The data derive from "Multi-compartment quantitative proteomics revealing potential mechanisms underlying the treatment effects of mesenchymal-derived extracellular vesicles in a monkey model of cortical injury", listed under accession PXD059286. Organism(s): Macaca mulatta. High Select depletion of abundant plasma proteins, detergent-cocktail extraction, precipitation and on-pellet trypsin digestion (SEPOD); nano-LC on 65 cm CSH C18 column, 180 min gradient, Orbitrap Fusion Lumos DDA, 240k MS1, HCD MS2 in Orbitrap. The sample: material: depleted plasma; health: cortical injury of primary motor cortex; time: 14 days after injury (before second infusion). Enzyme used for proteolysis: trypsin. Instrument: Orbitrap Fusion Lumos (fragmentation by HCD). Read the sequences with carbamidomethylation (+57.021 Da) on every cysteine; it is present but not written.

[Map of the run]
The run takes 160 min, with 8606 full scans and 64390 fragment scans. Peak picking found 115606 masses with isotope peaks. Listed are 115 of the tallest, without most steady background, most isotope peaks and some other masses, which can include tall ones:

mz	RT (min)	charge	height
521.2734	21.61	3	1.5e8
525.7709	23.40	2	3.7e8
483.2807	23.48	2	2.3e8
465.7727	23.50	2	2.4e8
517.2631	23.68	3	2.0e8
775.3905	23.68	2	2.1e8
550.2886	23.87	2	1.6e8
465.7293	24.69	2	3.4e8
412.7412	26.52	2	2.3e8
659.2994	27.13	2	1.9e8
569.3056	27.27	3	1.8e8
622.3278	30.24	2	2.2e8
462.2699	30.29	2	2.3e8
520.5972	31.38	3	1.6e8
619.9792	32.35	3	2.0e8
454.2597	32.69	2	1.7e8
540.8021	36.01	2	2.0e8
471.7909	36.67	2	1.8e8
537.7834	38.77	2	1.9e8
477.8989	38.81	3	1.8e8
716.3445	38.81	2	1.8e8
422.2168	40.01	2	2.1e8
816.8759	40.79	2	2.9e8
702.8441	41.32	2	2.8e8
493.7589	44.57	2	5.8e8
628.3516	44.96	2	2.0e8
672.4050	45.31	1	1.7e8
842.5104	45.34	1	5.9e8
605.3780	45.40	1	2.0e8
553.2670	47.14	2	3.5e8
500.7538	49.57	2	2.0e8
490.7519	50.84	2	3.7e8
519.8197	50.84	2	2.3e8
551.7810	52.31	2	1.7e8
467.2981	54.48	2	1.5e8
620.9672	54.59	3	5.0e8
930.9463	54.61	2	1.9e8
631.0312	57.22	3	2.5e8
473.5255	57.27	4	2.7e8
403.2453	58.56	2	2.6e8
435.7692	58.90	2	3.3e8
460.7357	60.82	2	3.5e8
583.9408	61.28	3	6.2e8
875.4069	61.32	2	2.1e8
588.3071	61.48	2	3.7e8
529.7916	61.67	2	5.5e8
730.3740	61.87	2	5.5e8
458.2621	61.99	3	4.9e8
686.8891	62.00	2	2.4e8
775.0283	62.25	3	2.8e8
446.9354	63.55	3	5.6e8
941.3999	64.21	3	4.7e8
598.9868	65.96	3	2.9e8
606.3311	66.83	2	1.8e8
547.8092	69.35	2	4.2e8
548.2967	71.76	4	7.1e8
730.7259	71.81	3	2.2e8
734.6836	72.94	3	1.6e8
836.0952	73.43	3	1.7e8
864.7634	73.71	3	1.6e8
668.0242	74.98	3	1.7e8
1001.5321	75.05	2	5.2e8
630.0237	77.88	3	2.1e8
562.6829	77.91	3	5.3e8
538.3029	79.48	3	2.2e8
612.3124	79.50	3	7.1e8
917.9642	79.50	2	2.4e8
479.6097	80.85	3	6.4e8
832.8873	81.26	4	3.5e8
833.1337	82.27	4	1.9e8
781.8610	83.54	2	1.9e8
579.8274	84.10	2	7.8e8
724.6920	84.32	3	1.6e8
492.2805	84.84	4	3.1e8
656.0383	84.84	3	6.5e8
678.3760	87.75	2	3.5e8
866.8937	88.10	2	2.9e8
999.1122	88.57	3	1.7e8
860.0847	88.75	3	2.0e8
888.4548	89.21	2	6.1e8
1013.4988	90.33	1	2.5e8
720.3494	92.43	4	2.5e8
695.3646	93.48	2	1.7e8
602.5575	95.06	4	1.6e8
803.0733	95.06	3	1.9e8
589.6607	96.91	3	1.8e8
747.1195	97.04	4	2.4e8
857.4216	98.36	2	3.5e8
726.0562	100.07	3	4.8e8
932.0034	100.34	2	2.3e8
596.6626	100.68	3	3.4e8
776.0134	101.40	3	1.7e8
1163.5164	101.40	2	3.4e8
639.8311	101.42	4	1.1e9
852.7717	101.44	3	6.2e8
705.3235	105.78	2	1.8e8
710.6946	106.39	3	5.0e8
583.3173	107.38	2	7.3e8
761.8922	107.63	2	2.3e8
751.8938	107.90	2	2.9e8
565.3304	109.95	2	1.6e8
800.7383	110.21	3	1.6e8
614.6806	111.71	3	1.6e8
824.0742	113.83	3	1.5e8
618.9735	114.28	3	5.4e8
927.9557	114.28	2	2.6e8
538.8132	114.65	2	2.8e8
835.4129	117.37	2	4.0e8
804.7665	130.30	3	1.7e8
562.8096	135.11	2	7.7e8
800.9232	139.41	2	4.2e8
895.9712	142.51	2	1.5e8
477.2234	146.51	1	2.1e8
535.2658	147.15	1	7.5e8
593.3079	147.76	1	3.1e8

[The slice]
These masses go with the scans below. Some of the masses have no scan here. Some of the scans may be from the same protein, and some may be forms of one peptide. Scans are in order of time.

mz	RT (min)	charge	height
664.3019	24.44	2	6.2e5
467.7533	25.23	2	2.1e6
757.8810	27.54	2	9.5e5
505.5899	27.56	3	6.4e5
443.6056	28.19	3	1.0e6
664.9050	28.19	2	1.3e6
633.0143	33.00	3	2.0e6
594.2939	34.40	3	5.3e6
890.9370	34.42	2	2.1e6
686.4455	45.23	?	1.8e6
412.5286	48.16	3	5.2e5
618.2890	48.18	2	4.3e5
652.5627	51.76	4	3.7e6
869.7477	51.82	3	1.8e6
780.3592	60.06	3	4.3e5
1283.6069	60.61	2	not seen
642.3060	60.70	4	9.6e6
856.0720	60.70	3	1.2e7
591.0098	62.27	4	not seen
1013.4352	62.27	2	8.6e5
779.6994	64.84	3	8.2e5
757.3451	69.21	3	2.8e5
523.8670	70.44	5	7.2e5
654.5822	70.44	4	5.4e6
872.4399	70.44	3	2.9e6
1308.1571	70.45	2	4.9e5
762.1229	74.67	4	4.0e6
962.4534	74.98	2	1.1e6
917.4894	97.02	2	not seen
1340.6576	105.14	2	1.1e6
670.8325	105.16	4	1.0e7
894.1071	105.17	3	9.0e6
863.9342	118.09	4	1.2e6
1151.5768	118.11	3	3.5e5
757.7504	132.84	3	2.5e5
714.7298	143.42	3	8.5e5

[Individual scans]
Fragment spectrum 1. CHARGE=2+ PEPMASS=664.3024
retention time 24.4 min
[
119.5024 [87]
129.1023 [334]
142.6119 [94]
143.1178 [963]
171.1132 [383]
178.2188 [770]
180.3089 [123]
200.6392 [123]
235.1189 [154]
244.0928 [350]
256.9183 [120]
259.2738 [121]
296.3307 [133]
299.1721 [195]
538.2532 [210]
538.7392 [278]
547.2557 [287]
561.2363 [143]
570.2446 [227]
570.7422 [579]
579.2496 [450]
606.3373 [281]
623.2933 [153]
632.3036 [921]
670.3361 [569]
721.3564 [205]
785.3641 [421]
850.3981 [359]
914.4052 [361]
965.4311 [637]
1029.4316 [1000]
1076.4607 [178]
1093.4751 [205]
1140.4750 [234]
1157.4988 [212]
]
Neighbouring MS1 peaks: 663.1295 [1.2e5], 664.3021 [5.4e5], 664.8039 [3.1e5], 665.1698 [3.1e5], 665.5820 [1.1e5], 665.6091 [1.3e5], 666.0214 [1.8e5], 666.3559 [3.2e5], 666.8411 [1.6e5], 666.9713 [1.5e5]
Proposed peptide: GLQDEDGYRM[Oxidation]K (99%)
Source protein: Complement C4-B preproprotein (C4B, H9YW54)
Fragment assignments:
ion	m/z
y1-H2O	129.1023
a2	143.1178
b2	171.1132
QD internal	244.0928
b3	299.1721
y9-H2O++	570.2446
y9-NH3++	570.7422
y9++	579.2496
y5-CH4SO	606.3373
p-CH4SO++	632.3036
y5	670.3361
y6	785.3641
y7	914.4052
y8-CH4SO	965.4311
y8	1029.4316
y9-NH3	1140.4750
y9	1157.4988

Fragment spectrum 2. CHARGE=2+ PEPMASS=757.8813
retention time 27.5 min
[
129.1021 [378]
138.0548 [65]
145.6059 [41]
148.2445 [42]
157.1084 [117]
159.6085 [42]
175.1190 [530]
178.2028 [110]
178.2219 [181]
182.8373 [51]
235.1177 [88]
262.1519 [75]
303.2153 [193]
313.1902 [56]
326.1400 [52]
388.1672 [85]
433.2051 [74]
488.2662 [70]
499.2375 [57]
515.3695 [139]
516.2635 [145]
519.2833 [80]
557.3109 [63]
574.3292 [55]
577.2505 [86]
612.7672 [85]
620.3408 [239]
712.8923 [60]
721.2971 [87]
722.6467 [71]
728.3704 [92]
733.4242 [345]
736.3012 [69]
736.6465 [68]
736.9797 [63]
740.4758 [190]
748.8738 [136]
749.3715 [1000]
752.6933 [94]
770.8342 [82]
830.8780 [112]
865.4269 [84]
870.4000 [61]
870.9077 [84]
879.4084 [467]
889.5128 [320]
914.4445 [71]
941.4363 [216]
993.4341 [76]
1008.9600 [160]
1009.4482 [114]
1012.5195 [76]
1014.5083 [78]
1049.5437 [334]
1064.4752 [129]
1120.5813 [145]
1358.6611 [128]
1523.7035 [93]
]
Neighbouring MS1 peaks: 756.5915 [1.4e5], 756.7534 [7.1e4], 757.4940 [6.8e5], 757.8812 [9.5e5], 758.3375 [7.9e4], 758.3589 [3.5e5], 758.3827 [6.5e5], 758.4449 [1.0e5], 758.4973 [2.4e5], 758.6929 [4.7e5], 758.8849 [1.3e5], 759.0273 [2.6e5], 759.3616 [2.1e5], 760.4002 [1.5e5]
Proposed peptide: RCSVFYGAPSKSR (99%)
Source protein: Complement C4-B preproprotein (C4B, H9YW54)
Fragment assignments:
ion	m/z
y1-H2O	157.1084
y1	175.1190
y2	262.1519
PSK internal	313.1902
y5-NH3	557.3109
y5	574.3292
p-H2O++	748.8738
p-NH3++	749.3715
b7	870.4000
b8	941.4363
y9	1012.5195
y12	1358.6611
Likely also present: KQCVPHDQCACGVLTSEKR/3 at m/z 758.36, with y2 303.2153, b4 516.2635, y5 620.3408, y6 733.4242, y8 889.5128, y9 1049.5437, y10 1120.5813, y13 1523.7035

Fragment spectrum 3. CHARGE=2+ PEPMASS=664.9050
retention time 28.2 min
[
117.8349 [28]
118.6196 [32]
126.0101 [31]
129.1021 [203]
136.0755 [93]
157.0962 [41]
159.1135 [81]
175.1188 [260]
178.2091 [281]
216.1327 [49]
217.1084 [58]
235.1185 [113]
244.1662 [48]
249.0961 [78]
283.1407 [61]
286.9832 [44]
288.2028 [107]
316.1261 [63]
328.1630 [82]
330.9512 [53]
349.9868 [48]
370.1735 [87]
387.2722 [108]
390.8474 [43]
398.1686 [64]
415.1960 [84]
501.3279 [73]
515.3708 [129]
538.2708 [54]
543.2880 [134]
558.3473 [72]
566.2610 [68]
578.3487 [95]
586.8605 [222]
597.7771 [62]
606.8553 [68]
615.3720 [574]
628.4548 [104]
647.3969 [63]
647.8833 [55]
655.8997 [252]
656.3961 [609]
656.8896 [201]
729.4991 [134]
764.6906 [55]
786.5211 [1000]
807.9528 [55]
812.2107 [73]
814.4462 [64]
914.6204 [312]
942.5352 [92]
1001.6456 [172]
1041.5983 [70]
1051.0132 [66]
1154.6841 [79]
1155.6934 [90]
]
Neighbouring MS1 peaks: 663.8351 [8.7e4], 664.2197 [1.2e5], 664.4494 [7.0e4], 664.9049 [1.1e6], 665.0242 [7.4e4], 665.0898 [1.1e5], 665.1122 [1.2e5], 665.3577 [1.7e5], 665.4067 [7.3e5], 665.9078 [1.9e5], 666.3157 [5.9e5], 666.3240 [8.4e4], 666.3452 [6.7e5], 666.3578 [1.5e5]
Proposed peptide: VGGNSKGTLKVLR (99%)
Source protein: Complement C4-B preproprotein (C4B, H9YW54)
Fragment assignments:
ion	m/z
a2	129.1021
b2	157.0962
y1	175.1188
SK internal	216.1327
y2	288.2028
GGNS internal	316.1261
b4	328.1630
y3	387.2722
b5-NH3	398.1686
b5	415.1960
y9++	501.3279
y4	515.3708
b6	543.2880
y10++	558.3473
y11-NH3++	578.3487
y11++	586.8605
y12-NH3++	606.8553
y12++	615.3720
y5	628.4548
p-H2O++	655.8997
p-NH3++	656.3961
y6	729.4991
y7	786.5211
b9	814.4462
y8	914.6204
b10	942.5352
y9	1001.6456
b11	1041.5983
b12	1154.6841
y11-NH3	1155.6934

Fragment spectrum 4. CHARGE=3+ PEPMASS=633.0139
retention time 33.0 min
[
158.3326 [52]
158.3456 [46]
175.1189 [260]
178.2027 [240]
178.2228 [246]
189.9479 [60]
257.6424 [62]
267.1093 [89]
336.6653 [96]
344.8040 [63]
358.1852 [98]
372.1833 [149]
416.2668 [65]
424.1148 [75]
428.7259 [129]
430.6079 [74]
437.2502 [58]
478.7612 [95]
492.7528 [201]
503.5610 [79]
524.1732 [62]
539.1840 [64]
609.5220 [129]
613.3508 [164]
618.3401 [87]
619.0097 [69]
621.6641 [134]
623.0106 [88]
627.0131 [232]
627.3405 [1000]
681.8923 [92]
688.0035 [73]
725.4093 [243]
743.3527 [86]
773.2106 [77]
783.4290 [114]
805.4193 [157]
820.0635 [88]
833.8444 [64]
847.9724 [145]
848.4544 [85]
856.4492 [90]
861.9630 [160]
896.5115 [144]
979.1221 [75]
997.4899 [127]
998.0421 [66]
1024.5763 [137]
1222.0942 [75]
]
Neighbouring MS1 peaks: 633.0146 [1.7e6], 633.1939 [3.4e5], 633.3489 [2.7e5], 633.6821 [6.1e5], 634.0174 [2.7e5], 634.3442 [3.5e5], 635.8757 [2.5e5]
Proposed peptide: SGFRSHALQLNNRQIR (99%)
Source protein: Complement C4-B preproprotein (C4B, H9YW54)
Fragment assignments:
ion	m/z
y1	175.1189
b6++	336.6653
b7++	372.1833
y3	416.2668
b8++	428.7259
b9++	492.7528
y10++	613.3508
p-H2O+++	627.0131
p-NH3+++	627.3405
y11++	681.8923
y12++	725.4093
b7	743.3527
y6-NH3	783.4290
b14++	805.4193
b8	856.4492
b15++	861.9630
y7-NH3	896.5115
y8-NH3	1024.5763

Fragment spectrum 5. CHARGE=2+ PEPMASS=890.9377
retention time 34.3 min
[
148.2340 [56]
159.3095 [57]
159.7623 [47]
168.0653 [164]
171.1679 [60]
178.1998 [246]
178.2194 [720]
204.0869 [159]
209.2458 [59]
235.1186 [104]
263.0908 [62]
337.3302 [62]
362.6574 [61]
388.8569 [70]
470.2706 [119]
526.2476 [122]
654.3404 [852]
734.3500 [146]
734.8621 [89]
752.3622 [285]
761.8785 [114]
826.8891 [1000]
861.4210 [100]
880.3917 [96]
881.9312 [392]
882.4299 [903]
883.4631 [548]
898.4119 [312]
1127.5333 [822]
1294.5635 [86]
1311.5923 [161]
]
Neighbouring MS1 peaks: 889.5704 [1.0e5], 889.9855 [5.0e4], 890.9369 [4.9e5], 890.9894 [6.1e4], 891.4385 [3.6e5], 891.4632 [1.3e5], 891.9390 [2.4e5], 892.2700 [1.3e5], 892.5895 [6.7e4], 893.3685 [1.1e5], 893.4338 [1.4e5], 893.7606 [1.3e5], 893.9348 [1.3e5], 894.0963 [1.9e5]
Proposed peptide: ALERGLQDEDGYRMK (90%)
Source protein: Complement C4-B preproprotein (C4B, H9YW54)
Fragment assignments:
ion	m/z
b4	470.2706
y5	654.3404
y12++	734.3500
b13++	752.3622
y7-H2O	880.3917
p-H2O++	881.9312
p-NH3++	882.4299
b8	883.4631
y7	898.4119
b10	1127.5333
y11-NH3	1294.5635
y11	1311.5923

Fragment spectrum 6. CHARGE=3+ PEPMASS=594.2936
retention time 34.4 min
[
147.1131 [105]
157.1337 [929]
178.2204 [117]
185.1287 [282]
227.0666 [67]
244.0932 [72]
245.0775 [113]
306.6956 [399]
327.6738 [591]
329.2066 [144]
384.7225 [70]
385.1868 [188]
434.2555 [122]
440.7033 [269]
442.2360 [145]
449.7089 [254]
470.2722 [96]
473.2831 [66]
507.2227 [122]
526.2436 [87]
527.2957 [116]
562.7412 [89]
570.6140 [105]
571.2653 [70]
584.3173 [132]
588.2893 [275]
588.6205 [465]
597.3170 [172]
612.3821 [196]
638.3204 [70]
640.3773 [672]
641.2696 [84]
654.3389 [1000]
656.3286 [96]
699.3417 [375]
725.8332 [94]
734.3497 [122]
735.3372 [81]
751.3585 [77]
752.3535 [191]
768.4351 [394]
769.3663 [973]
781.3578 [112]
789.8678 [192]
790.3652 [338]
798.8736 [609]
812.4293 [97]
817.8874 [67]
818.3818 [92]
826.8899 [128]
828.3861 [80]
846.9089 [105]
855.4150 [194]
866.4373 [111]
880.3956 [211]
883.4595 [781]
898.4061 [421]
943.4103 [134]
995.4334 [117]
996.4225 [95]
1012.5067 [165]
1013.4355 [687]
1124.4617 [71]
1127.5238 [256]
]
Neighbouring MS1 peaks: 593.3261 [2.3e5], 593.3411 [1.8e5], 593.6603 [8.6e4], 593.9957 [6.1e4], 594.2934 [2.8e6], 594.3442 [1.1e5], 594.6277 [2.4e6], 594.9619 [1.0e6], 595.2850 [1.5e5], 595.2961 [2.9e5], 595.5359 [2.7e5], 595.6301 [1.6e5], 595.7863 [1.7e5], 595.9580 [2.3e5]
Same neutral mass as scan 5, at another charge and at about the same time. Shared peaks include that scan's b4, b8, b10, b13++, y5, y7 and y12++.
Proposed peptide: ALERGLQDEDGYRMK (99%)
Source protein: Complement C4-B preproprotein (C4B, H9YW54)
Fragment assignments:
ion	m/z
y1	147.1131
a2	157.1337
b2	185.1287
DE-H2O internal	227.0666
QD internal	244.0932
DE internal	245.0775
y5++	327.6738
b7++	384.7225
y6++	385.1868
y3	434.2555
y7-H2O++	440.7033
b8++	442.2360
y7++	449.7089
b4	470.2722
y8++	507.2227
b5	527.2957
y9-NH3++	562.7412
y14+++	570.6140
p-H2O+++	588.2893
p-NH3+++	588.6205
y4	597.3170
a6	612.3821
b6	640.3773
y5	654.3389
y12-NH3++	725.8332
y12++	734.3497
y6-H2O	751.3585
b13++	752.3535
b7	768.4351
y6	769.3663
y13-H2O++	789.8678
y13-NH3++	790.3652
y13++	798.8736
b14++	817.8874
b14++ iso1	818.3818
y14-NH3++	846.9089
y14++	855.4150
b8-NH3	866.4373
y7-H2O	880.3956
b8	883.4595
y7	898.4061
y8-H2O	995.4334
b9	1012.5067
y8	1013.4355
y9-NH3	1124.4617
b10	1127.5238

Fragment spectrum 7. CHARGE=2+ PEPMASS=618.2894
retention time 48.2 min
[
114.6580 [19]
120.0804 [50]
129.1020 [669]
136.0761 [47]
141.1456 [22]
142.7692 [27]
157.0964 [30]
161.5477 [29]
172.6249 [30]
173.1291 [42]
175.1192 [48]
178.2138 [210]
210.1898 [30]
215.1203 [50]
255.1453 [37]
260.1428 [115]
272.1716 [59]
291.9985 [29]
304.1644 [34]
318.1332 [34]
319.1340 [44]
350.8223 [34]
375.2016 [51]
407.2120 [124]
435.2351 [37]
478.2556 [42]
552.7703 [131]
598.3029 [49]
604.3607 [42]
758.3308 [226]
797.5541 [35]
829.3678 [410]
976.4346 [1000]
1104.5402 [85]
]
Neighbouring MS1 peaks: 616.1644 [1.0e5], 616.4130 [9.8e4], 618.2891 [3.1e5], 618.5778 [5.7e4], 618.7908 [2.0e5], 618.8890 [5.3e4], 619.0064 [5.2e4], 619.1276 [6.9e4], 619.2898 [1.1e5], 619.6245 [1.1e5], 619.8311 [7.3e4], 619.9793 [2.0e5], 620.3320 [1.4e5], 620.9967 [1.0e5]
Proposed peptide: MKFACYYPR (99%)
Source protein: Complement C4-B preproprotein (C4B, H9YW54)
Fragment assignments:
ion	m/z
imm. F	120.0804
imm. Y	136.0761
y1	175.1192
y2-NH3	255.1453
b2	260.1428
y2	272.1716
b3	407.2120
y3	435.2351
b4	478.2556
y8++	552.7703
y4	598.3029
y5	758.3308
y6	829.3678
y7	976.4346
y8	1104.5402

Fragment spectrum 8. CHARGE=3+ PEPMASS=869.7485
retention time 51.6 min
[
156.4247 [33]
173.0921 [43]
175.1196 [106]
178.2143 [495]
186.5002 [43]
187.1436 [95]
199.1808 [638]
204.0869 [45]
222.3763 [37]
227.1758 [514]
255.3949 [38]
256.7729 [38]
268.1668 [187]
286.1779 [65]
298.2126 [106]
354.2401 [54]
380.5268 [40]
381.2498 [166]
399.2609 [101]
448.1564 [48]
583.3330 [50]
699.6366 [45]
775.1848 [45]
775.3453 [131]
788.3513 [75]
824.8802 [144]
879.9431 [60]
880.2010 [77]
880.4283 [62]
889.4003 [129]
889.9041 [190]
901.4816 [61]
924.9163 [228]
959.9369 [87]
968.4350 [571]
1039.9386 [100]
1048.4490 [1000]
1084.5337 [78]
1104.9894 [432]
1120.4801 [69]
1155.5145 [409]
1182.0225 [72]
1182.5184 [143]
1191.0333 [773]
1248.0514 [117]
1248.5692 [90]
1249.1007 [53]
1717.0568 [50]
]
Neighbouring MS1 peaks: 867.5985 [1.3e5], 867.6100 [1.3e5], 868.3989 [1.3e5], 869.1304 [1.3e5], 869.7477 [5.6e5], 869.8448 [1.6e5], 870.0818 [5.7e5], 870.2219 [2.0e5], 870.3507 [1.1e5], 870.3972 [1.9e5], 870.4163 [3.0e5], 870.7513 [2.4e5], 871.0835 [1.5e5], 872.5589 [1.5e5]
Proposed peptide: LLATLCSAEVCQCAEGKCPRQR (99%)
Source protein: Complement C4-B preproprotein (C4B, H9YW54)
Fragment assignments:
ion	m/z
AT internal	173.0921
y1	175.1196
a2	199.1808
b2	227.1758
LAT-H2O internal	268.1668
LAT internal	286.1779
b3	298.2126
b4-H2O	381.2498
b4	399.2609
y12++	775.3453
y13++	824.8802
y14++	889.4003
y14++ iso1	889.9041
y7	901.4816
y15++	924.9163
y16++	968.4350
y17-NH3++	1039.9386
y17++	1048.4490
y9-NH3	1084.5337
y18++	1104.9894
y19++	1155.5145
y20-H2O++	1182.0225
y20-NH3++	1182.5184
y20++	1191.0333

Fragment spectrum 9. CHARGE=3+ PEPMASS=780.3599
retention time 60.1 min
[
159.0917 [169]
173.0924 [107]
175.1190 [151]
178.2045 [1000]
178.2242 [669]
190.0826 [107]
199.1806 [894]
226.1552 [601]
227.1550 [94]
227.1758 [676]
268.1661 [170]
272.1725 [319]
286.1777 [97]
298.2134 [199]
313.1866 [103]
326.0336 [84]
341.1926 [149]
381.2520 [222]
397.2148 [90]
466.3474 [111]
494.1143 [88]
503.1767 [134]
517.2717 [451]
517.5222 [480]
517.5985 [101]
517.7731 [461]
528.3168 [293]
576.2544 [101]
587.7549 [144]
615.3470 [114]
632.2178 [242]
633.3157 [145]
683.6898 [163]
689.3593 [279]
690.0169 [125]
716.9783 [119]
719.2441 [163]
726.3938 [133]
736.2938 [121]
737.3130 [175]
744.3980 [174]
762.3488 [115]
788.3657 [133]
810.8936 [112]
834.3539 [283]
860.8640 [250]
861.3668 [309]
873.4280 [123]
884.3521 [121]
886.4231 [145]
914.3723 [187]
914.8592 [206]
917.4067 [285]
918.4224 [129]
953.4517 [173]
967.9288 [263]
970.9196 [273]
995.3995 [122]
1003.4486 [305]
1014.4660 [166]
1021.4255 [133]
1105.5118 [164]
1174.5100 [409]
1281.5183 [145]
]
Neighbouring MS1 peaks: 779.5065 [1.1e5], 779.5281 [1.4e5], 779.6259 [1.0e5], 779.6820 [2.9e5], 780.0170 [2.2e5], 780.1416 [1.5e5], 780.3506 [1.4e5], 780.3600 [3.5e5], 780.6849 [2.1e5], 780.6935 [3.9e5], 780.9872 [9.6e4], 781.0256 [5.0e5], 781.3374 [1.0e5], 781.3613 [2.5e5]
Proposed peptide: LLATLCSAEVCQCAEGKCP[Oxidation]R (30%)
Source protein: Complement C4-B preproprotein (C4B, H9YW54), if the peptide is right
Fragment assignments:
ion	m/z
y1	175.1190
a2	199.1806
b2	227.1758
LAT-H2O internal	268.1661
LAT internal	286.1777
b3	298.2134
b4-H2O	381.2520
y5	633.3157
y6	762.3488
y14++	834.3539
y15++	914.3723
y16++	970.9196
y17++	1021.4255
y10	1281.5183

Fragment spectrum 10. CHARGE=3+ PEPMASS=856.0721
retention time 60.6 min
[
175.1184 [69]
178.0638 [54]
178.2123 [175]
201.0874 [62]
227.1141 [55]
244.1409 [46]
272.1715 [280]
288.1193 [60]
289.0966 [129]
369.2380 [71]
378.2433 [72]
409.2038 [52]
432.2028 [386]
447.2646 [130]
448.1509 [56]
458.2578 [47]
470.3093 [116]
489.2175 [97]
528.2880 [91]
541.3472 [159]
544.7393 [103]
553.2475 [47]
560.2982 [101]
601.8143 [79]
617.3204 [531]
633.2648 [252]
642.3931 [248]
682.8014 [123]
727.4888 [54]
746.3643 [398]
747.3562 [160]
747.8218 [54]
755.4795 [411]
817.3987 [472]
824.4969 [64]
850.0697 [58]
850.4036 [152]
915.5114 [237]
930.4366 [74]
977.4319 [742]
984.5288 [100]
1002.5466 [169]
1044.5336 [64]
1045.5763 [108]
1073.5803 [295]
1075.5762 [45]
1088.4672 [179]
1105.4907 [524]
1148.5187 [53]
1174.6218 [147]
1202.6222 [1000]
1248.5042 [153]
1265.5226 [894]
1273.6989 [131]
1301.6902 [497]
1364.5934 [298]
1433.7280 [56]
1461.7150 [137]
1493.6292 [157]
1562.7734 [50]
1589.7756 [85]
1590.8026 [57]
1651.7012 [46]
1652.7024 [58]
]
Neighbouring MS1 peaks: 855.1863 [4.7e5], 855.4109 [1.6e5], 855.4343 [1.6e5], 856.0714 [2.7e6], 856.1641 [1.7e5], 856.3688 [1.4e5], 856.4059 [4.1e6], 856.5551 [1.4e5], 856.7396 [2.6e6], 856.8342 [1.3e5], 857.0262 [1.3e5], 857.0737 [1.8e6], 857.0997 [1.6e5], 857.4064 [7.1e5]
Proposed peptide: SRLLATLCSAEVCQCAEGKCPR (99%)
Source protein: Complement C4-B preproprotein (C4B, H9YW54)
Fragment assignments:
ion	m/z
y1	175.1184
AE internal	201.0874
b2-NH3	227.1141
b2	244.1409
y2	272.1715
SAE internal	288.1193
CQ internal	289.0966
b7-H2O++	369.2380
b7++	378.2433
y7++	409.2038
y3	432.2028
CSAE internal	448.1509
b8++	458.2578
b4	470.3093
y8++	489.2175
b10-H2O++	528.2880
b5	541.3472
y9-NH3++	544.7393
y9++	553.2475
y4	560.2982
b11++	601.8143
y5	617.3204
y10++	633.2648
b6	642.3931
y11++	682.8014
a7	727.4888
y6	746.3643
b7	755.4795
y7	817.3987
p-H2O+++	850.0697
p-NH3+++	850.4036
b8	915.5114
y8	977.4319
b9-H2O	984.5288
b9	1002.5466
b10	1073.5803
y9-NH3	1088.4672
y9	1105.4907
a11	1174.6218
b11	1202.6222
y10-NH3	1248.5042
y10	1265.5226
a12	1273.6989
b12	1301.6902
y11	1364.5934
a13	1433.7280
b13	1461.7150
y12	1493.6292
b14	1589.7756
y14	1651.7012
y14 iso1	1652.7024

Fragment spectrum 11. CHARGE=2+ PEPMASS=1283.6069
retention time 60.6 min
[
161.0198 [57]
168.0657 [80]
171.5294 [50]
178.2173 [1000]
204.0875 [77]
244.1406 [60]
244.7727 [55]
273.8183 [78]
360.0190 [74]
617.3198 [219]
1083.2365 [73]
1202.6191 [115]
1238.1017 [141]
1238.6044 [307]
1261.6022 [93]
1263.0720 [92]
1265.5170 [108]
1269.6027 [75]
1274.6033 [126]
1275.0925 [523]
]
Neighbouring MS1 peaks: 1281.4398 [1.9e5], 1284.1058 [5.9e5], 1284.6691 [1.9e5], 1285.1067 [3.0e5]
Same neutral mass as scan 10, in a different charge state and at about the same time. Recurring here: that scan's b2, b11, y5 and y10.
Proposed peptide: SRLLATLCSAEVCQCAEGKCPR (60%)
Source protein: Complement C4-B preproprotein (C4B, H9YW54), if the peptide is right
Fragment assignments:
ion	m/z
b2	244.1406
y5	617.3198
b11	1202.6191
y10	1265.5170
p-H2O++	1274.6033
p-NH3++	1275.0925

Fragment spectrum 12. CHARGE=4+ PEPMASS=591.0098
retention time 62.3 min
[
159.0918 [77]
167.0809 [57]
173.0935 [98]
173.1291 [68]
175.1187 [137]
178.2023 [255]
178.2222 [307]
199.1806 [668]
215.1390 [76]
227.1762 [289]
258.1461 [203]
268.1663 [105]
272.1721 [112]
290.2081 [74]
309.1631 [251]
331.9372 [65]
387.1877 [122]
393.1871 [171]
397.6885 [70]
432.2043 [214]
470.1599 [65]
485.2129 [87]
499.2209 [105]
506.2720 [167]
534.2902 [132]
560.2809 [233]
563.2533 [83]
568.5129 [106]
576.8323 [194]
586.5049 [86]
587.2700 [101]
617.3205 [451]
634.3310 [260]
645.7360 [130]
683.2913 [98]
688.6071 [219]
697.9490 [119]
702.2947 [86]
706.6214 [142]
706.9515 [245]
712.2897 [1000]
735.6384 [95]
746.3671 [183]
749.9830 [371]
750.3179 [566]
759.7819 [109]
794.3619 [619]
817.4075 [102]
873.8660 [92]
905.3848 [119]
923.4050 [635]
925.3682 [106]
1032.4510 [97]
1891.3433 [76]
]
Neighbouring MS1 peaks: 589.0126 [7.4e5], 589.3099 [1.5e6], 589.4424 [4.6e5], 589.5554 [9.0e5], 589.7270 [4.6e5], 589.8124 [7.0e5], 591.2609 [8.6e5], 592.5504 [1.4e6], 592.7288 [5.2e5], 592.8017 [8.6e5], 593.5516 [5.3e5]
Proposed peptide: LLATLCSAEVCQCAEGKCPR with a calcium ion in place of two protons (+37.947 Da); the site is not settled (40%)
Source protein: Complement C4-B preproprotein (C4B, H9YW54), if the peptide is right
Fragment assignments:
ion	m/z
y1	175.1187
a2	199.1806
b2	227.1762
y2	272.1721
y5++	309.1631
y3	432.2043
p-H2O++++	586.5049
y5	617.3205
y17+++	688.6071
y18+++	712.2897
y6	746.3671
y19+++	749.9830
y19+++ iso1	750.3179
y7	817.4075

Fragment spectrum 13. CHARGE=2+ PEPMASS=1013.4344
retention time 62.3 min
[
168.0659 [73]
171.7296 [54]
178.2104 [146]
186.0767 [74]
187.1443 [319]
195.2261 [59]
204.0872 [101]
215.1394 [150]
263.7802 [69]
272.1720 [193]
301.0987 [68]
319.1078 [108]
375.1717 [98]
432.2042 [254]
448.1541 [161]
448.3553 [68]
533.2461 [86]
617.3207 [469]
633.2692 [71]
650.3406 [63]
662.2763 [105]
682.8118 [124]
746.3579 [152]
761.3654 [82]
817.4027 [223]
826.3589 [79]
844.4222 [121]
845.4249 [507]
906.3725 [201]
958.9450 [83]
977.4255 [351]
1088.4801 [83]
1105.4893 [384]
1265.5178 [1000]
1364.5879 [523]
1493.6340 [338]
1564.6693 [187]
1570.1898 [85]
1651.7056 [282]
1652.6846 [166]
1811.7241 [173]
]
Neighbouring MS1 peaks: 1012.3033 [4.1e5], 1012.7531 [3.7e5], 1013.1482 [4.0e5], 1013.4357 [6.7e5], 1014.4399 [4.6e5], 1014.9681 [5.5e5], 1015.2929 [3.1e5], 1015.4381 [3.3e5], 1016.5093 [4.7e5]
Relative to scan 10, this peptide measures about 540.34 Da lighter. The peaks in common include that scan's y7, y8, y9, y10, y10++, y11, y12 and y14. Moved by the same mass: that scan's b7 to 215.1394 (b2 here), b8 to 375.1717 (b3 here), b10 to 533.2461 (b5 here), b11 to 662.2763 (b6 here).
Proposed peptide: TLCSAEVCQCAEGKCPR (99%)
Source protein: Complement C4-B preproprotein (C4B, H9YW54)
Fragment assignments:
ion	m/z
a2	187.1443
b2	215.1394
y2	272.1720
CSA-H2O internal	301.0987
CSA internal	319.1078
b3	375.1717
y3	432.2042
CSAE internal	448.1541
b5	533.2461
y5	617.3207
y10++	633.2692
b6	662.2763
y6	746.3579
y7	817.4027
y14++	826.3589
y15++	906.3725
y8	977.4255
y9-NH3	1088.4801
y9	1105.4893
y10	1265.5178
y11	1364.5879
y12	1493.6340
y13	1564.6693
y14	1651.7056
y15	1811.7241

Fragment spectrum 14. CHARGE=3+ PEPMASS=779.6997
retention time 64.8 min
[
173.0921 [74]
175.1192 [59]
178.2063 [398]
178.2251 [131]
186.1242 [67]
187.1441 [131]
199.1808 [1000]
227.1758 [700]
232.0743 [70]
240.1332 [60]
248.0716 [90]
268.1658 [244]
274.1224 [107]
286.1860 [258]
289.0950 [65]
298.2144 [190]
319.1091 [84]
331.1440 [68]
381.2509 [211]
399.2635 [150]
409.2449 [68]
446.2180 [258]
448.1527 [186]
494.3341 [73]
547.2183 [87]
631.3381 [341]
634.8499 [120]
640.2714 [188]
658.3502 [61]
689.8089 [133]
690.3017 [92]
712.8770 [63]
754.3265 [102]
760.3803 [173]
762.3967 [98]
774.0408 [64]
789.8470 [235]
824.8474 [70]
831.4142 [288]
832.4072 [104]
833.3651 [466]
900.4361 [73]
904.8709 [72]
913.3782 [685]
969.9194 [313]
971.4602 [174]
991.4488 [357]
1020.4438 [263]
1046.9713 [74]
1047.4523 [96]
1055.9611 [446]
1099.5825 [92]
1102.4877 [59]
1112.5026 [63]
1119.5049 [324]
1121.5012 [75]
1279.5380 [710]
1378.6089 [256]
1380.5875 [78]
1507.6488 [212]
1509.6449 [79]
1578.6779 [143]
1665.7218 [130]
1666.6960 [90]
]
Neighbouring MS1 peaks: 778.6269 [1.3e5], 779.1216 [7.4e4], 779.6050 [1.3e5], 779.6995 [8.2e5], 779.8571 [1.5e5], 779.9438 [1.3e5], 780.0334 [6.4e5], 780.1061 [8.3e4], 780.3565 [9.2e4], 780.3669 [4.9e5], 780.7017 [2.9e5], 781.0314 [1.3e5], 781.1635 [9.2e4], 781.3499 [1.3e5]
Against scan 8, this peptide measures about 270.15 Da lighter. The peaks in common include scan 8's b2, b3 and b4. Shifted by that mass, divided by the ion's charge: scan 8's y7 to 631.3381 (y5 here), y12++ to 640.2714 (y10++ here), y13++ to 689.8089 (y11++ here), y14++ to 754.3265 (y12++ here), y15++ to 789.8470 (y13++ here).
Proposed peptide: LLATLCSAEVCQCAEGKCPR[Methyl] (70%)
Source protein: Complement C4-B preproprotein (C4B, H9YW54), if the peptide is right
Fragment assignments:
ion	m/z
AT internal	173.0921
GK internal	186.1242
a2	199.1808
b2	227.1758
CA internal	232.0743
CS internal	248.0716
LC internal	274.1224
y2	286.1860
CQ internal	289.0950
b3	298.2144
CSA internal	319.1091
b4-H2O	381.2509
b4	399.2635
y3	446.2180
CSAE internal	448.1527
b5-H2O	494.3341
y5	631.3381
y10++	640.2714
y11++	689.8089
y12++	754.3265
y6	760.3803
y13++	789.8470
y14-NH3++	824.8474
y7	831.4142
y14++	833.3651
y15-NH3++	904.8709
y15++	913.3782
y16++	969.9194
y8	991.4488
y17++	1020.4438
y18-H2O++	1046.9713
y18-NH3++	1047.4523
y18++	1055.9611
y9-NH3	1102.4877
y19++	1112.5026
y9	1119.5049
y10	1279.5380
y11	1378.6089
y12	1507.6488
y13	1578.6779
y14	1665.7218

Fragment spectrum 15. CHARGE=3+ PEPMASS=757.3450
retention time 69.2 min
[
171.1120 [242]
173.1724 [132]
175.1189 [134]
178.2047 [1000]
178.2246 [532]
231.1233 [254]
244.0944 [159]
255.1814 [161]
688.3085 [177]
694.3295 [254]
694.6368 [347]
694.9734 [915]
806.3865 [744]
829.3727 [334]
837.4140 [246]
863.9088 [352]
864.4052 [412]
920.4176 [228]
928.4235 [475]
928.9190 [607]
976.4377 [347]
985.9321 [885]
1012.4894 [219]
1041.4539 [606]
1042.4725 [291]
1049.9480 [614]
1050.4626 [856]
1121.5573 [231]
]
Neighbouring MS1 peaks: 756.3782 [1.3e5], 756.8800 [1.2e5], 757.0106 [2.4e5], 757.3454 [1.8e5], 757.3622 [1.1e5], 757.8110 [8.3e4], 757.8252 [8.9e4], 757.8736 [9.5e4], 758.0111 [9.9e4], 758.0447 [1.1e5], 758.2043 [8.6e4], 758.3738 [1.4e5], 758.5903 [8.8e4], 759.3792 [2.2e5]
Proposed peptide: GLQDEDGYRMKFACYYPR selected as M+1 (90%)
Source protein: Complement C4-B preproprotein (C4B, H9YW54)
Fragment assignments:
ion	m/z
b2	171.1120
y1	175.1189
QD internal	244.0944
y12++	806.3865
y6	829.3727
y13++	863.9088
y13++ iso1	864.4052
y14++	928.4235
y14++ iso1	928.9190
y7	976.4377
y15++	985.9321
y16-NH3++	1041.4539
y16++	1049.9480

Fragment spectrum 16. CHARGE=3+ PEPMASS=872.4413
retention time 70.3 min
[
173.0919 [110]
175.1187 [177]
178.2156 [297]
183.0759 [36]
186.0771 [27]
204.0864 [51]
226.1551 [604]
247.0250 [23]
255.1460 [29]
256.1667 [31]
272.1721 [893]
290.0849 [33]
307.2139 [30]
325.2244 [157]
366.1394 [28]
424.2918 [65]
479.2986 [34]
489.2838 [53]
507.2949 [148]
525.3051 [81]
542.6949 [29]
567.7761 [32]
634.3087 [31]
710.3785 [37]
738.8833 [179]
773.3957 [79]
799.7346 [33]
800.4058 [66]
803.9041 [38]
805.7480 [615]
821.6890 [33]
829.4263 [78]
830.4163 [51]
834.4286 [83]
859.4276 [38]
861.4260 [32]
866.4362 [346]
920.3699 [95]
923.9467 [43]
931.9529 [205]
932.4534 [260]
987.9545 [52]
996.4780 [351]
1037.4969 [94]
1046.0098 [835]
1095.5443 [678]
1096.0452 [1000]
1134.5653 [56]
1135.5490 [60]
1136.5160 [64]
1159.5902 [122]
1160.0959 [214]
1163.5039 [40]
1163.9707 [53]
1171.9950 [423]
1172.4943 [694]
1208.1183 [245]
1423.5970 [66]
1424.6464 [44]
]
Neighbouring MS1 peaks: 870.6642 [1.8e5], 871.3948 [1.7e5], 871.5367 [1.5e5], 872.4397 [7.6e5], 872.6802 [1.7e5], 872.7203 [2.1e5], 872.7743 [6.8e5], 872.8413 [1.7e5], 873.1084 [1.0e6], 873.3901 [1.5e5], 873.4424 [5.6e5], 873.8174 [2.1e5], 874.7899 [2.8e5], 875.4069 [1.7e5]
Proposed peptide: EAPKVVEEQESRVHYTVCIWR (99%)
Source protein: Complement C4-B preproprotein (C4B, H9YW54)
Fragment assignments:
ion	m/z
a2	173.0919
y1	175.1187
b2-H2O	183.0759
PKV internal	325.2244
PKVV internal	424.2918
b5-H2O	507.2949
b5	525.3051
y8++	567.7761
y4	634.3087
y11++	738.8833
y18+++	773.3957
y19+++	805.7480
y20+++	829.4263
y6	834.4286
p-H2O+++	866.4362
y14++	931.9529
y14++ iso1	932.4534
y15-NH3++	987.9545
y15++	996.4780
y16-NH3++	1037.4969
y16++	1046.0098
y17++	1095.5443
y17++ iso1	1096.0452
y8	1134.5653
y18++	1159.5902
y18++ iso1	1160.0959
y19++	1208.1183

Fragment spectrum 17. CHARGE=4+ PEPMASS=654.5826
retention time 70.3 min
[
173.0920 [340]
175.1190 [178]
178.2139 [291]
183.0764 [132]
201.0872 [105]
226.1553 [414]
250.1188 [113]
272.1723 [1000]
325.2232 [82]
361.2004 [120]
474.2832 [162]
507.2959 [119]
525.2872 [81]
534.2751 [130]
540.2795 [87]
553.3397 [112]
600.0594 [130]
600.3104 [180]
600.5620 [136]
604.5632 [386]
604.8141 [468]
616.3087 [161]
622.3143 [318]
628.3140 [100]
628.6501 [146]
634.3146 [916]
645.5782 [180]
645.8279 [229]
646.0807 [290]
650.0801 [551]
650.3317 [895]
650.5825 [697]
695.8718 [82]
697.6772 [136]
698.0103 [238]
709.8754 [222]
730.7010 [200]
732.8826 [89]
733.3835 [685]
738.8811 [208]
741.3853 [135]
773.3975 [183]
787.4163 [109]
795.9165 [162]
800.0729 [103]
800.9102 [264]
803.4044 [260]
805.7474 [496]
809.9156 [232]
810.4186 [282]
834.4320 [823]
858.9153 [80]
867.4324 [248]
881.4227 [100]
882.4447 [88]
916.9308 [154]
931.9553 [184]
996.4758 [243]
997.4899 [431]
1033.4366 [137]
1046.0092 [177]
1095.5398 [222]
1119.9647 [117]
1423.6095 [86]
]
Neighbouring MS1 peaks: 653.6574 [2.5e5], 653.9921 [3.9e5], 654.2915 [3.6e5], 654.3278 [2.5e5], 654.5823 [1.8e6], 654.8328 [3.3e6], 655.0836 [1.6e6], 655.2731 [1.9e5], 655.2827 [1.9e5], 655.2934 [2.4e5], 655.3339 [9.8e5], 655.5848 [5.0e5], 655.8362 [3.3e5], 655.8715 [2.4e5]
Same neutral mass as scan 16, in a different charge state and at about the same time. Shared peaks include scan 16's y6, y11++, y14++, y15++, y16++, y17++, y18+++ and y19+++.
Proposed peptide: EAPKVVEEQESRVHYTVCIWR (99%)
Source protein: Complement C4-B preproprotein (C4B, H9YW54)
Fragment assignments:
ion	m/z
a2	173.0920
y1	175.1190
b2-H2O	183.0764
b2	201.0872
PK internal	226.1553
PKV internal	325.2232
y2	361.2004
y3	474.2832
b5-H2O	507.2959
b14+++	540.2795
PKVVE internal	553.3397
y19++++	604.5632
y19++++ iso1	604.8141
y4-H2O	616.3087
b16+++	628.3140
b16+++ iso1	628.6501
y4	634.3146
p-H2O++++	650.0801
p-NH3++++	650.3317
p-NH3++++ iso1	650.5825
y16+++	697.6772
y16+++ iso1	698.0103
y17+++	730.7010
y5	733.3835
y11++	738.8811
b13++	741.3853
y18+++	773.3975
b14-H2O++	800.9102
y12++	803.4044
y19+++	805.7474
b14++	809.9156
b14++ iso1	810.4186
y6	834.4320
y13-NH3++	858.9153
y13++	867.4324
y14++	931.9553
y15++	996.4758
y7	997.4899
y16++	1046.0092
y17++	1095.5398

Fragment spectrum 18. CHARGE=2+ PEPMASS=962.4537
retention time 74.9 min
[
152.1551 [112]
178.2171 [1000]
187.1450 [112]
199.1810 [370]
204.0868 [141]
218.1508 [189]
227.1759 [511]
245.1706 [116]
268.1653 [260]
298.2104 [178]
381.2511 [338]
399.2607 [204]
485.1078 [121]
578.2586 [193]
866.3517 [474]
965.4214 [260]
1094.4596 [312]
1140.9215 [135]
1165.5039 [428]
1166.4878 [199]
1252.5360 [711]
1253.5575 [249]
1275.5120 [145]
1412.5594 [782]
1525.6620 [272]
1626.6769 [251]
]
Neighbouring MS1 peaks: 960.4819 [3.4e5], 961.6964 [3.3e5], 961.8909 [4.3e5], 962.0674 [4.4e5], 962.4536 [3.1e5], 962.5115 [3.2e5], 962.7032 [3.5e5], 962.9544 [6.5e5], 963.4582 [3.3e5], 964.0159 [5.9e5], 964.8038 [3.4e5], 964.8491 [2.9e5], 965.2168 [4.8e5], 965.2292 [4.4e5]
Relative to scan 8, the neutral mass is about 683.33 Da lighter. Recurring here: scan 8's b2, b3 and b4. Shifted by that mass: scan 8's y7 to 218.1508 (y2 here).
Proposed peptide: LLATLCSAEVCQCAEGK[Methyl] (55%); alternatively LLATLCSAEVCQCAE[Methyl]GK (20%)
Positional isomers that this scan does not fully resolve.
Source protein: Complement C4-B preproprotein (C4B, H9YW54), if the peptide is right
Fragment assignments for the first candidate:
ion	m/z
a2	199.1810
y2	218.1508
b2	227.1759
b3	298.2104
b4-H2O	381.2511
b4	399.2607
y5	578.2586
y7	866.3517
y8	965.4214
y9	1094.4596
y10	1165.5039
y11	1252.5360
y12	1412.5594
y13	1525.6620
y14	1626.6769

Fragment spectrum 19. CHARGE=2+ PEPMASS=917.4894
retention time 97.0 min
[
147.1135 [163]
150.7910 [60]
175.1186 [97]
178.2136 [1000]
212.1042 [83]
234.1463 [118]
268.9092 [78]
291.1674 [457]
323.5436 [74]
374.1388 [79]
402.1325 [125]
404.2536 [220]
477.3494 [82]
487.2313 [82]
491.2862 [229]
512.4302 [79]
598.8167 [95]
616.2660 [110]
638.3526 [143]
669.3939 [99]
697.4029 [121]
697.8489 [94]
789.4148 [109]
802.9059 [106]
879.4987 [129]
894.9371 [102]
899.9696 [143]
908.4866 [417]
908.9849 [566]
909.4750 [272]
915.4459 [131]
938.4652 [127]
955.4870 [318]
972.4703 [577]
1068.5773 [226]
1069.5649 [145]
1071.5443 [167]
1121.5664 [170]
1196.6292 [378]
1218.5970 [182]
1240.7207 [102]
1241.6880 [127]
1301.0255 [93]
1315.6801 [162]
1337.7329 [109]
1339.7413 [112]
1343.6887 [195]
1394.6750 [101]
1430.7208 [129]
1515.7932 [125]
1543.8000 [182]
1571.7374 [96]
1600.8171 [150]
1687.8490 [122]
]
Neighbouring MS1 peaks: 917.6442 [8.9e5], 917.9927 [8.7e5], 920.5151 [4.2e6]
Proposed peptide: QIRGLEEELQFSLGSK (99%)
Source protein: Complement C4-B preproprotein (C4B, H9YW54)
Fragment assignments:
ion	m/z
y1	147.1135
y2	234.1463
y3	291.1674
y4	404.2536
y5	491.2862
b10++	598.8167
y6	638.3526
b6	697.4029
y8	879.4987
p-H2O++	908.4866
p-NH3++	908.9849
b8-NH3	938.4652
b8	955.4870
b9	1068.5773
b10	1196.6292
b11	1343.6887
b12	1430.7208
b13	1543.8000
b14	1600.8171
b15	1687.8490

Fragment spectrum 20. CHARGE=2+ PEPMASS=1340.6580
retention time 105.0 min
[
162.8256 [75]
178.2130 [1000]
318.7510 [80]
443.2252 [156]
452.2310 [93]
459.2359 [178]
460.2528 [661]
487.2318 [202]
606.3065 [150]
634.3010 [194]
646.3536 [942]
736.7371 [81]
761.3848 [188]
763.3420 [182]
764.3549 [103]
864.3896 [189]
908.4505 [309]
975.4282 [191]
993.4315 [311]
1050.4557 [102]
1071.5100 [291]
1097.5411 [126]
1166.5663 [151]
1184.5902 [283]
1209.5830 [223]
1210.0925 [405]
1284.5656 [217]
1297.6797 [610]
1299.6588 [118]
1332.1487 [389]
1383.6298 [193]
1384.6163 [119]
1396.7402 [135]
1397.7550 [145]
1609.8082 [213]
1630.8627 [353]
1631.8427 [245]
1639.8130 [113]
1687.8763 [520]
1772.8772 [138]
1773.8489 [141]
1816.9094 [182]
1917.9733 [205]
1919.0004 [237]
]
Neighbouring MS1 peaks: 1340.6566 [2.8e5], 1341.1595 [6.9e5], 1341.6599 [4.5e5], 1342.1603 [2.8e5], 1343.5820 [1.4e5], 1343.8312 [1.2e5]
Proposed peptide: YVSHFETEGPHVLLYFDSVPTSR (99%)
Source protein: Complement C4-B preproprotein (C4B, H9YW54)
Fragment assignments:
ion	m/z
y4-NH3	443.2252
a4	459.2359
y4	460.2528
b4	487.2318
a5	606.3065
b5	634.3010
y6	646.3536
y7	761.3848
b6	763.3420
b7	864.3896
y8	908.4505
b8-H2O	975.4282
b8	993.4315
b9	1050.4557
y9	1071.5100
y19++	1097.5411
y10	1184.5902
y21++	1209.5830
b21++	1210.0925
b11	1284.5656
y11	1297.6797
p-NH3++	1332.1487
b12	1383.6298
y12	1396.7402
y12 iso1	1397.7550
b14	1609.8082
y14	1630.8627
y15	1687.8763
b15	1772.8772
y16	1816.9094
y17	1917.9733

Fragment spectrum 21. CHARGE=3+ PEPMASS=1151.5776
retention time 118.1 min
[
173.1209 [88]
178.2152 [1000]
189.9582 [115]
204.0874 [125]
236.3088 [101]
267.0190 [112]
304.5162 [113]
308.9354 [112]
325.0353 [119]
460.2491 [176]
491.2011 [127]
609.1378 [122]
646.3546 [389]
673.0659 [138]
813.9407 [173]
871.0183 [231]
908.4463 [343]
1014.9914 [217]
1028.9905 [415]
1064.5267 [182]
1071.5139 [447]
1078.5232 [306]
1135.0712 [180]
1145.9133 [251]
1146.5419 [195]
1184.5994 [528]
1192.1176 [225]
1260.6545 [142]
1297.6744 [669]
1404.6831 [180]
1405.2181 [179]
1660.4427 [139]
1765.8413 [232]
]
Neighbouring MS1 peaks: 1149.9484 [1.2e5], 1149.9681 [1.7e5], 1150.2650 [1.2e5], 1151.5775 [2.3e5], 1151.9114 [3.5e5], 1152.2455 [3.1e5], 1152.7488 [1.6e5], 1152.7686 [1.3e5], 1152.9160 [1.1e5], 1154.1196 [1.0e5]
Against scan 20, this peptide measures about 772.41 Da heavier. Recurring here: scan 20's y4, y6, y8, y9, y10 and y11. Shifted by that mass: scan 20's b8 to 1765.8413 (b15 here).
Proposed peptide: LTSLSDRYVSHFETEGPHVLLYFDSVPTSR (90%)
Source protein: Complement C4-B preproprotein (C4B, H9YW54)
Fragment assignments:
ion	m/z
y4	460.2491
y6	646.3546
y8	908.4463
y18-H2O++	1014.9914
b18++	1028.9905
y9	1071.5139
b19++	1078.5232
b20++	1135.0712
p-NH3+++	1145.9133
y10	1184.5994
y11	1297.6744
b15	1765.8413

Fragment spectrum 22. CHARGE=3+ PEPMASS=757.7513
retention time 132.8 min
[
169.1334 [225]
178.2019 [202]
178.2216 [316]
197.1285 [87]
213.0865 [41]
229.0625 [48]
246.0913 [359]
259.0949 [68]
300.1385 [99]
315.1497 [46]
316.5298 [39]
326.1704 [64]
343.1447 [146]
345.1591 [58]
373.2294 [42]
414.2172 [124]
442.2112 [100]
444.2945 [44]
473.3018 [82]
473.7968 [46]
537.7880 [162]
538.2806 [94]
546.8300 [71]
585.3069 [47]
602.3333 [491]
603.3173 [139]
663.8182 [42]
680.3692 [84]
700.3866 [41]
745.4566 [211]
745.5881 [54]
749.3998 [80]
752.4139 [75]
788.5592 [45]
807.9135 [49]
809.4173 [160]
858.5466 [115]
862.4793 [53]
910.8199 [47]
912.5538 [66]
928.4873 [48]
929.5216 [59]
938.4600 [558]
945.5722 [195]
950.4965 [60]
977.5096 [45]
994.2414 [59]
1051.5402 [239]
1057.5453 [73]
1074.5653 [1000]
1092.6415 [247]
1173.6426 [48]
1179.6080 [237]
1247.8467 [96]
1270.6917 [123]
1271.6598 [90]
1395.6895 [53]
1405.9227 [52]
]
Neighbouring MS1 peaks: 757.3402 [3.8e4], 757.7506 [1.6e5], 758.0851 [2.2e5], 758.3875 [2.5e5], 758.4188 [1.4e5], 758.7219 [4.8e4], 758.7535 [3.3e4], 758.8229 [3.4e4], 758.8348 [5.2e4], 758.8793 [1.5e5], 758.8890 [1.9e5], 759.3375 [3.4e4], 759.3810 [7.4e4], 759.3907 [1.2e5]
Proposed peptide: [Gln->pyro-Glu]-QIRGLEEELQFSLGSKINVK (90%)
Source protein: Complement C4-B preproprotein (C4B, H9YW54)
Fragment assignments:
ion	m/z
a2	197.1285
y7++	373.2294
y4	473.3018
y10++	546.8300
y11-NH3++	602.3333
b6	680.3692
y7	745.4566
b7	809.4173
y8	858.5466
b8	938.4600
y9	945.5722
b9	1051.5402
y10	1092.6415
b10	1179.6080
b12-H2O	1395.6895
Likely also present: MNPVPDLFPPNFK/2 at m/z 758.39, with b2 246.0913, b3 343.1447, b4 442.2112, y6 749.3998, y7 862.4793, y8 977.5096, y9 1074.5653, y11 1270.6917

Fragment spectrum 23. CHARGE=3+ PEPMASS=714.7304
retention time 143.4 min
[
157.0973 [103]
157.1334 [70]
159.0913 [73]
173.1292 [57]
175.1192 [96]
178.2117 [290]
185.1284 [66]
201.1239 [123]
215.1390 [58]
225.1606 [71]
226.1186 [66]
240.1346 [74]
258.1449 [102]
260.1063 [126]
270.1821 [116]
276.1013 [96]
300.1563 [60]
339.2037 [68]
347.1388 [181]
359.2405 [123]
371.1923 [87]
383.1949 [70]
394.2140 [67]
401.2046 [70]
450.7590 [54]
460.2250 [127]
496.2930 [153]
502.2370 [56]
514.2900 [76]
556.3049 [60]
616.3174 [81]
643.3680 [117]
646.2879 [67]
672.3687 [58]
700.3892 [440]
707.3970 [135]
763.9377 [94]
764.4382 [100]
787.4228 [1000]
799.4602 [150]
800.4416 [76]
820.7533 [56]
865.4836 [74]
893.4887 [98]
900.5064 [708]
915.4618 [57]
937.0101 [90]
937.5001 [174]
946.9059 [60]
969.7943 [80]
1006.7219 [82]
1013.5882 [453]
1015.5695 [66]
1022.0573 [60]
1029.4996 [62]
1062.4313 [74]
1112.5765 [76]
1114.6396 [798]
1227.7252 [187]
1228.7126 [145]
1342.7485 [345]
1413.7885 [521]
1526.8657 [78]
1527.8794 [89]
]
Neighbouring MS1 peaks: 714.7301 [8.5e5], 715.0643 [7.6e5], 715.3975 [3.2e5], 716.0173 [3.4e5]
Proposed peptide: VGLSGMAIADITLLSGFHALR (99%)
Source protein: Complement C4-B preproprotein (C4B, H9YW54)
Fragment assignments:
ion	m/z
b2	157.0973
AI-CO internal	157.1334
LS-CO internal	173.1292
y1	175.1192
AI internal	185.1284
LS internal	201.1239
IT internal	215.1390
GLS-H2O internal	240.1346
GLS internal	258.1449
GMA internal	260.1063
b3	270.1821
SGM internal	276.1013
IAD internal	300.1563
b4-H2O	339.2037
SGMA internal	347.1388
y3	359.2405
AIAD internal	371.1923
y7++	394.2140
ADIT internal	401.2046
y8++	450.7590
b7	616.3174
y5	643.3680
y6	700.3892
y13++	707.3970
y14++	763.9377
y14++ iso1	764.4382
y7	787.4228
y15++	799.4602
b9	800.4416
y17++	893.4887
y8	900.5064
b10	915.4618
y18++	937.0101
y9	1013.5882
y20++	1022.0573
y10	1114.6396
y11	1227.7252
y12	1342.7485
y13	1413.7885
y14	1526.8657
y14 iso1	1527.8794

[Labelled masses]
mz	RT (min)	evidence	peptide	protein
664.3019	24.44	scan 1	GLQDEDGYRM[Oxidation]K	C4B
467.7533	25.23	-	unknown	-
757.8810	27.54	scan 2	RCSVFYGAPSKSR	C4B
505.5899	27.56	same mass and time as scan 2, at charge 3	RCSVFYGAPSKSR	C4B
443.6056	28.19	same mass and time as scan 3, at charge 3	VGGNSKGTLKVLR	C4B
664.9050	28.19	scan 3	VGGNSKGTLKVLR	C4B
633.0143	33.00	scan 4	SGFRSHALQLNNRQIR	C4B
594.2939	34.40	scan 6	ALERGLQDEDGYRMK	C4B
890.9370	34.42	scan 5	ALERGLQDEDGYRMK	C4B
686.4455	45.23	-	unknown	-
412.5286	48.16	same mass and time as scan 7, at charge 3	MKFACYYPR	C4B
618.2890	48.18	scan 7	MKFACYYPR	C4B
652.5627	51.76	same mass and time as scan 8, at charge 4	LLATLCSAEVCQCAEGKCPRQR	C4B
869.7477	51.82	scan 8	LLATLCSAEVCQCAEGKCPRQR	C4B
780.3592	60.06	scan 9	LLATLCSAEVCQCAEGKCP[Oxidation]R (only a guess)	C4B, if the peptide is right
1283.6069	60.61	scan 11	SRLLATLCSAEVCQCAEGKCPR (uncertain)	C4B, if the peptide is right
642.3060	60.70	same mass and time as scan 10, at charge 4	SRLLATLCSAEVCQCAEGKCPR	C4B
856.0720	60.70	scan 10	SRLLATLCSAEVCQCAEGKCPR	C4B
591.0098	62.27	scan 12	LLATLCSAEVCQCAEGKCPR with a calcium ion in place of two protons (+37.947 Da) (unlocalised) (only a guess)	C4B, if the peptide is right
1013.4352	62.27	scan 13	TLCSAEVCQCAEGKCPR	C4B
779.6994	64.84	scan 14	LLATLCSAEVCQCAEGKCPR[Methyl] (uncertain)	C4B, if the peptide is right
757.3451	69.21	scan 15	GLQDEDGYRMKFACYYPR selected as M+1	C4B
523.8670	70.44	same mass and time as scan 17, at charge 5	EAPKVVEEQESRVHYTVCIWR	C4B
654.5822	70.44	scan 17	EAPKVVEEQESRVHYTVCIWR	C4B
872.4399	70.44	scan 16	EAPKVVEEQESRVHYTVCIWR	C4B
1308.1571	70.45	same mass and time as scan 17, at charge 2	EAPKVVEEQESRVHYTVCIWR	C4B
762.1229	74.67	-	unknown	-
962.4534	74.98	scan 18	LLATLCSAEVCQCAEGK[Methyl] (uncertain)	C4B, if the peptide is right
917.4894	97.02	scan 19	QIRGLEEELQFSLGSK	C4B
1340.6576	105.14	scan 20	YVSHFETEGPHVLLYFDSVPTSR	C4B
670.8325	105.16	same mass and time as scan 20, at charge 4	YVSHFETEGPHVLLYFDSVPTSR	C4B
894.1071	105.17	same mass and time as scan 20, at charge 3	YVSHFETEGPHVLLYFDSVPTSR	C4B
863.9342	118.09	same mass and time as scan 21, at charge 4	LTSLSDRYVSHFETEGPHVLLYFDSVPTSR	C4B
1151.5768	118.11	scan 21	LTSLSDRYVSHFETEGPHVLLYFDSVPTSR	C4B
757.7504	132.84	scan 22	[Gln->pyro-Glu]-QIRGLEEELQFSLGSKINVK	C4B
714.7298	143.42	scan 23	VGLSGMAIADITLLSGFHALR	C4B

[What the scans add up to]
- Scans 1, 2, 3, 4, 5, 6, 7, 8, 10, 13, 15, 16, 17, 19, 20, 21, 22 and 23: 16 peptides of Complement C4-B preproprotein (C4B, H9YW54). These scans cover residues 1337-1382, 1454-1474, 1478-1498, 1504-1533, 1565-1599 and 1601-1622 of its 1744 residues. Scans 9, 11, 12, 14 and 18 may belong here too.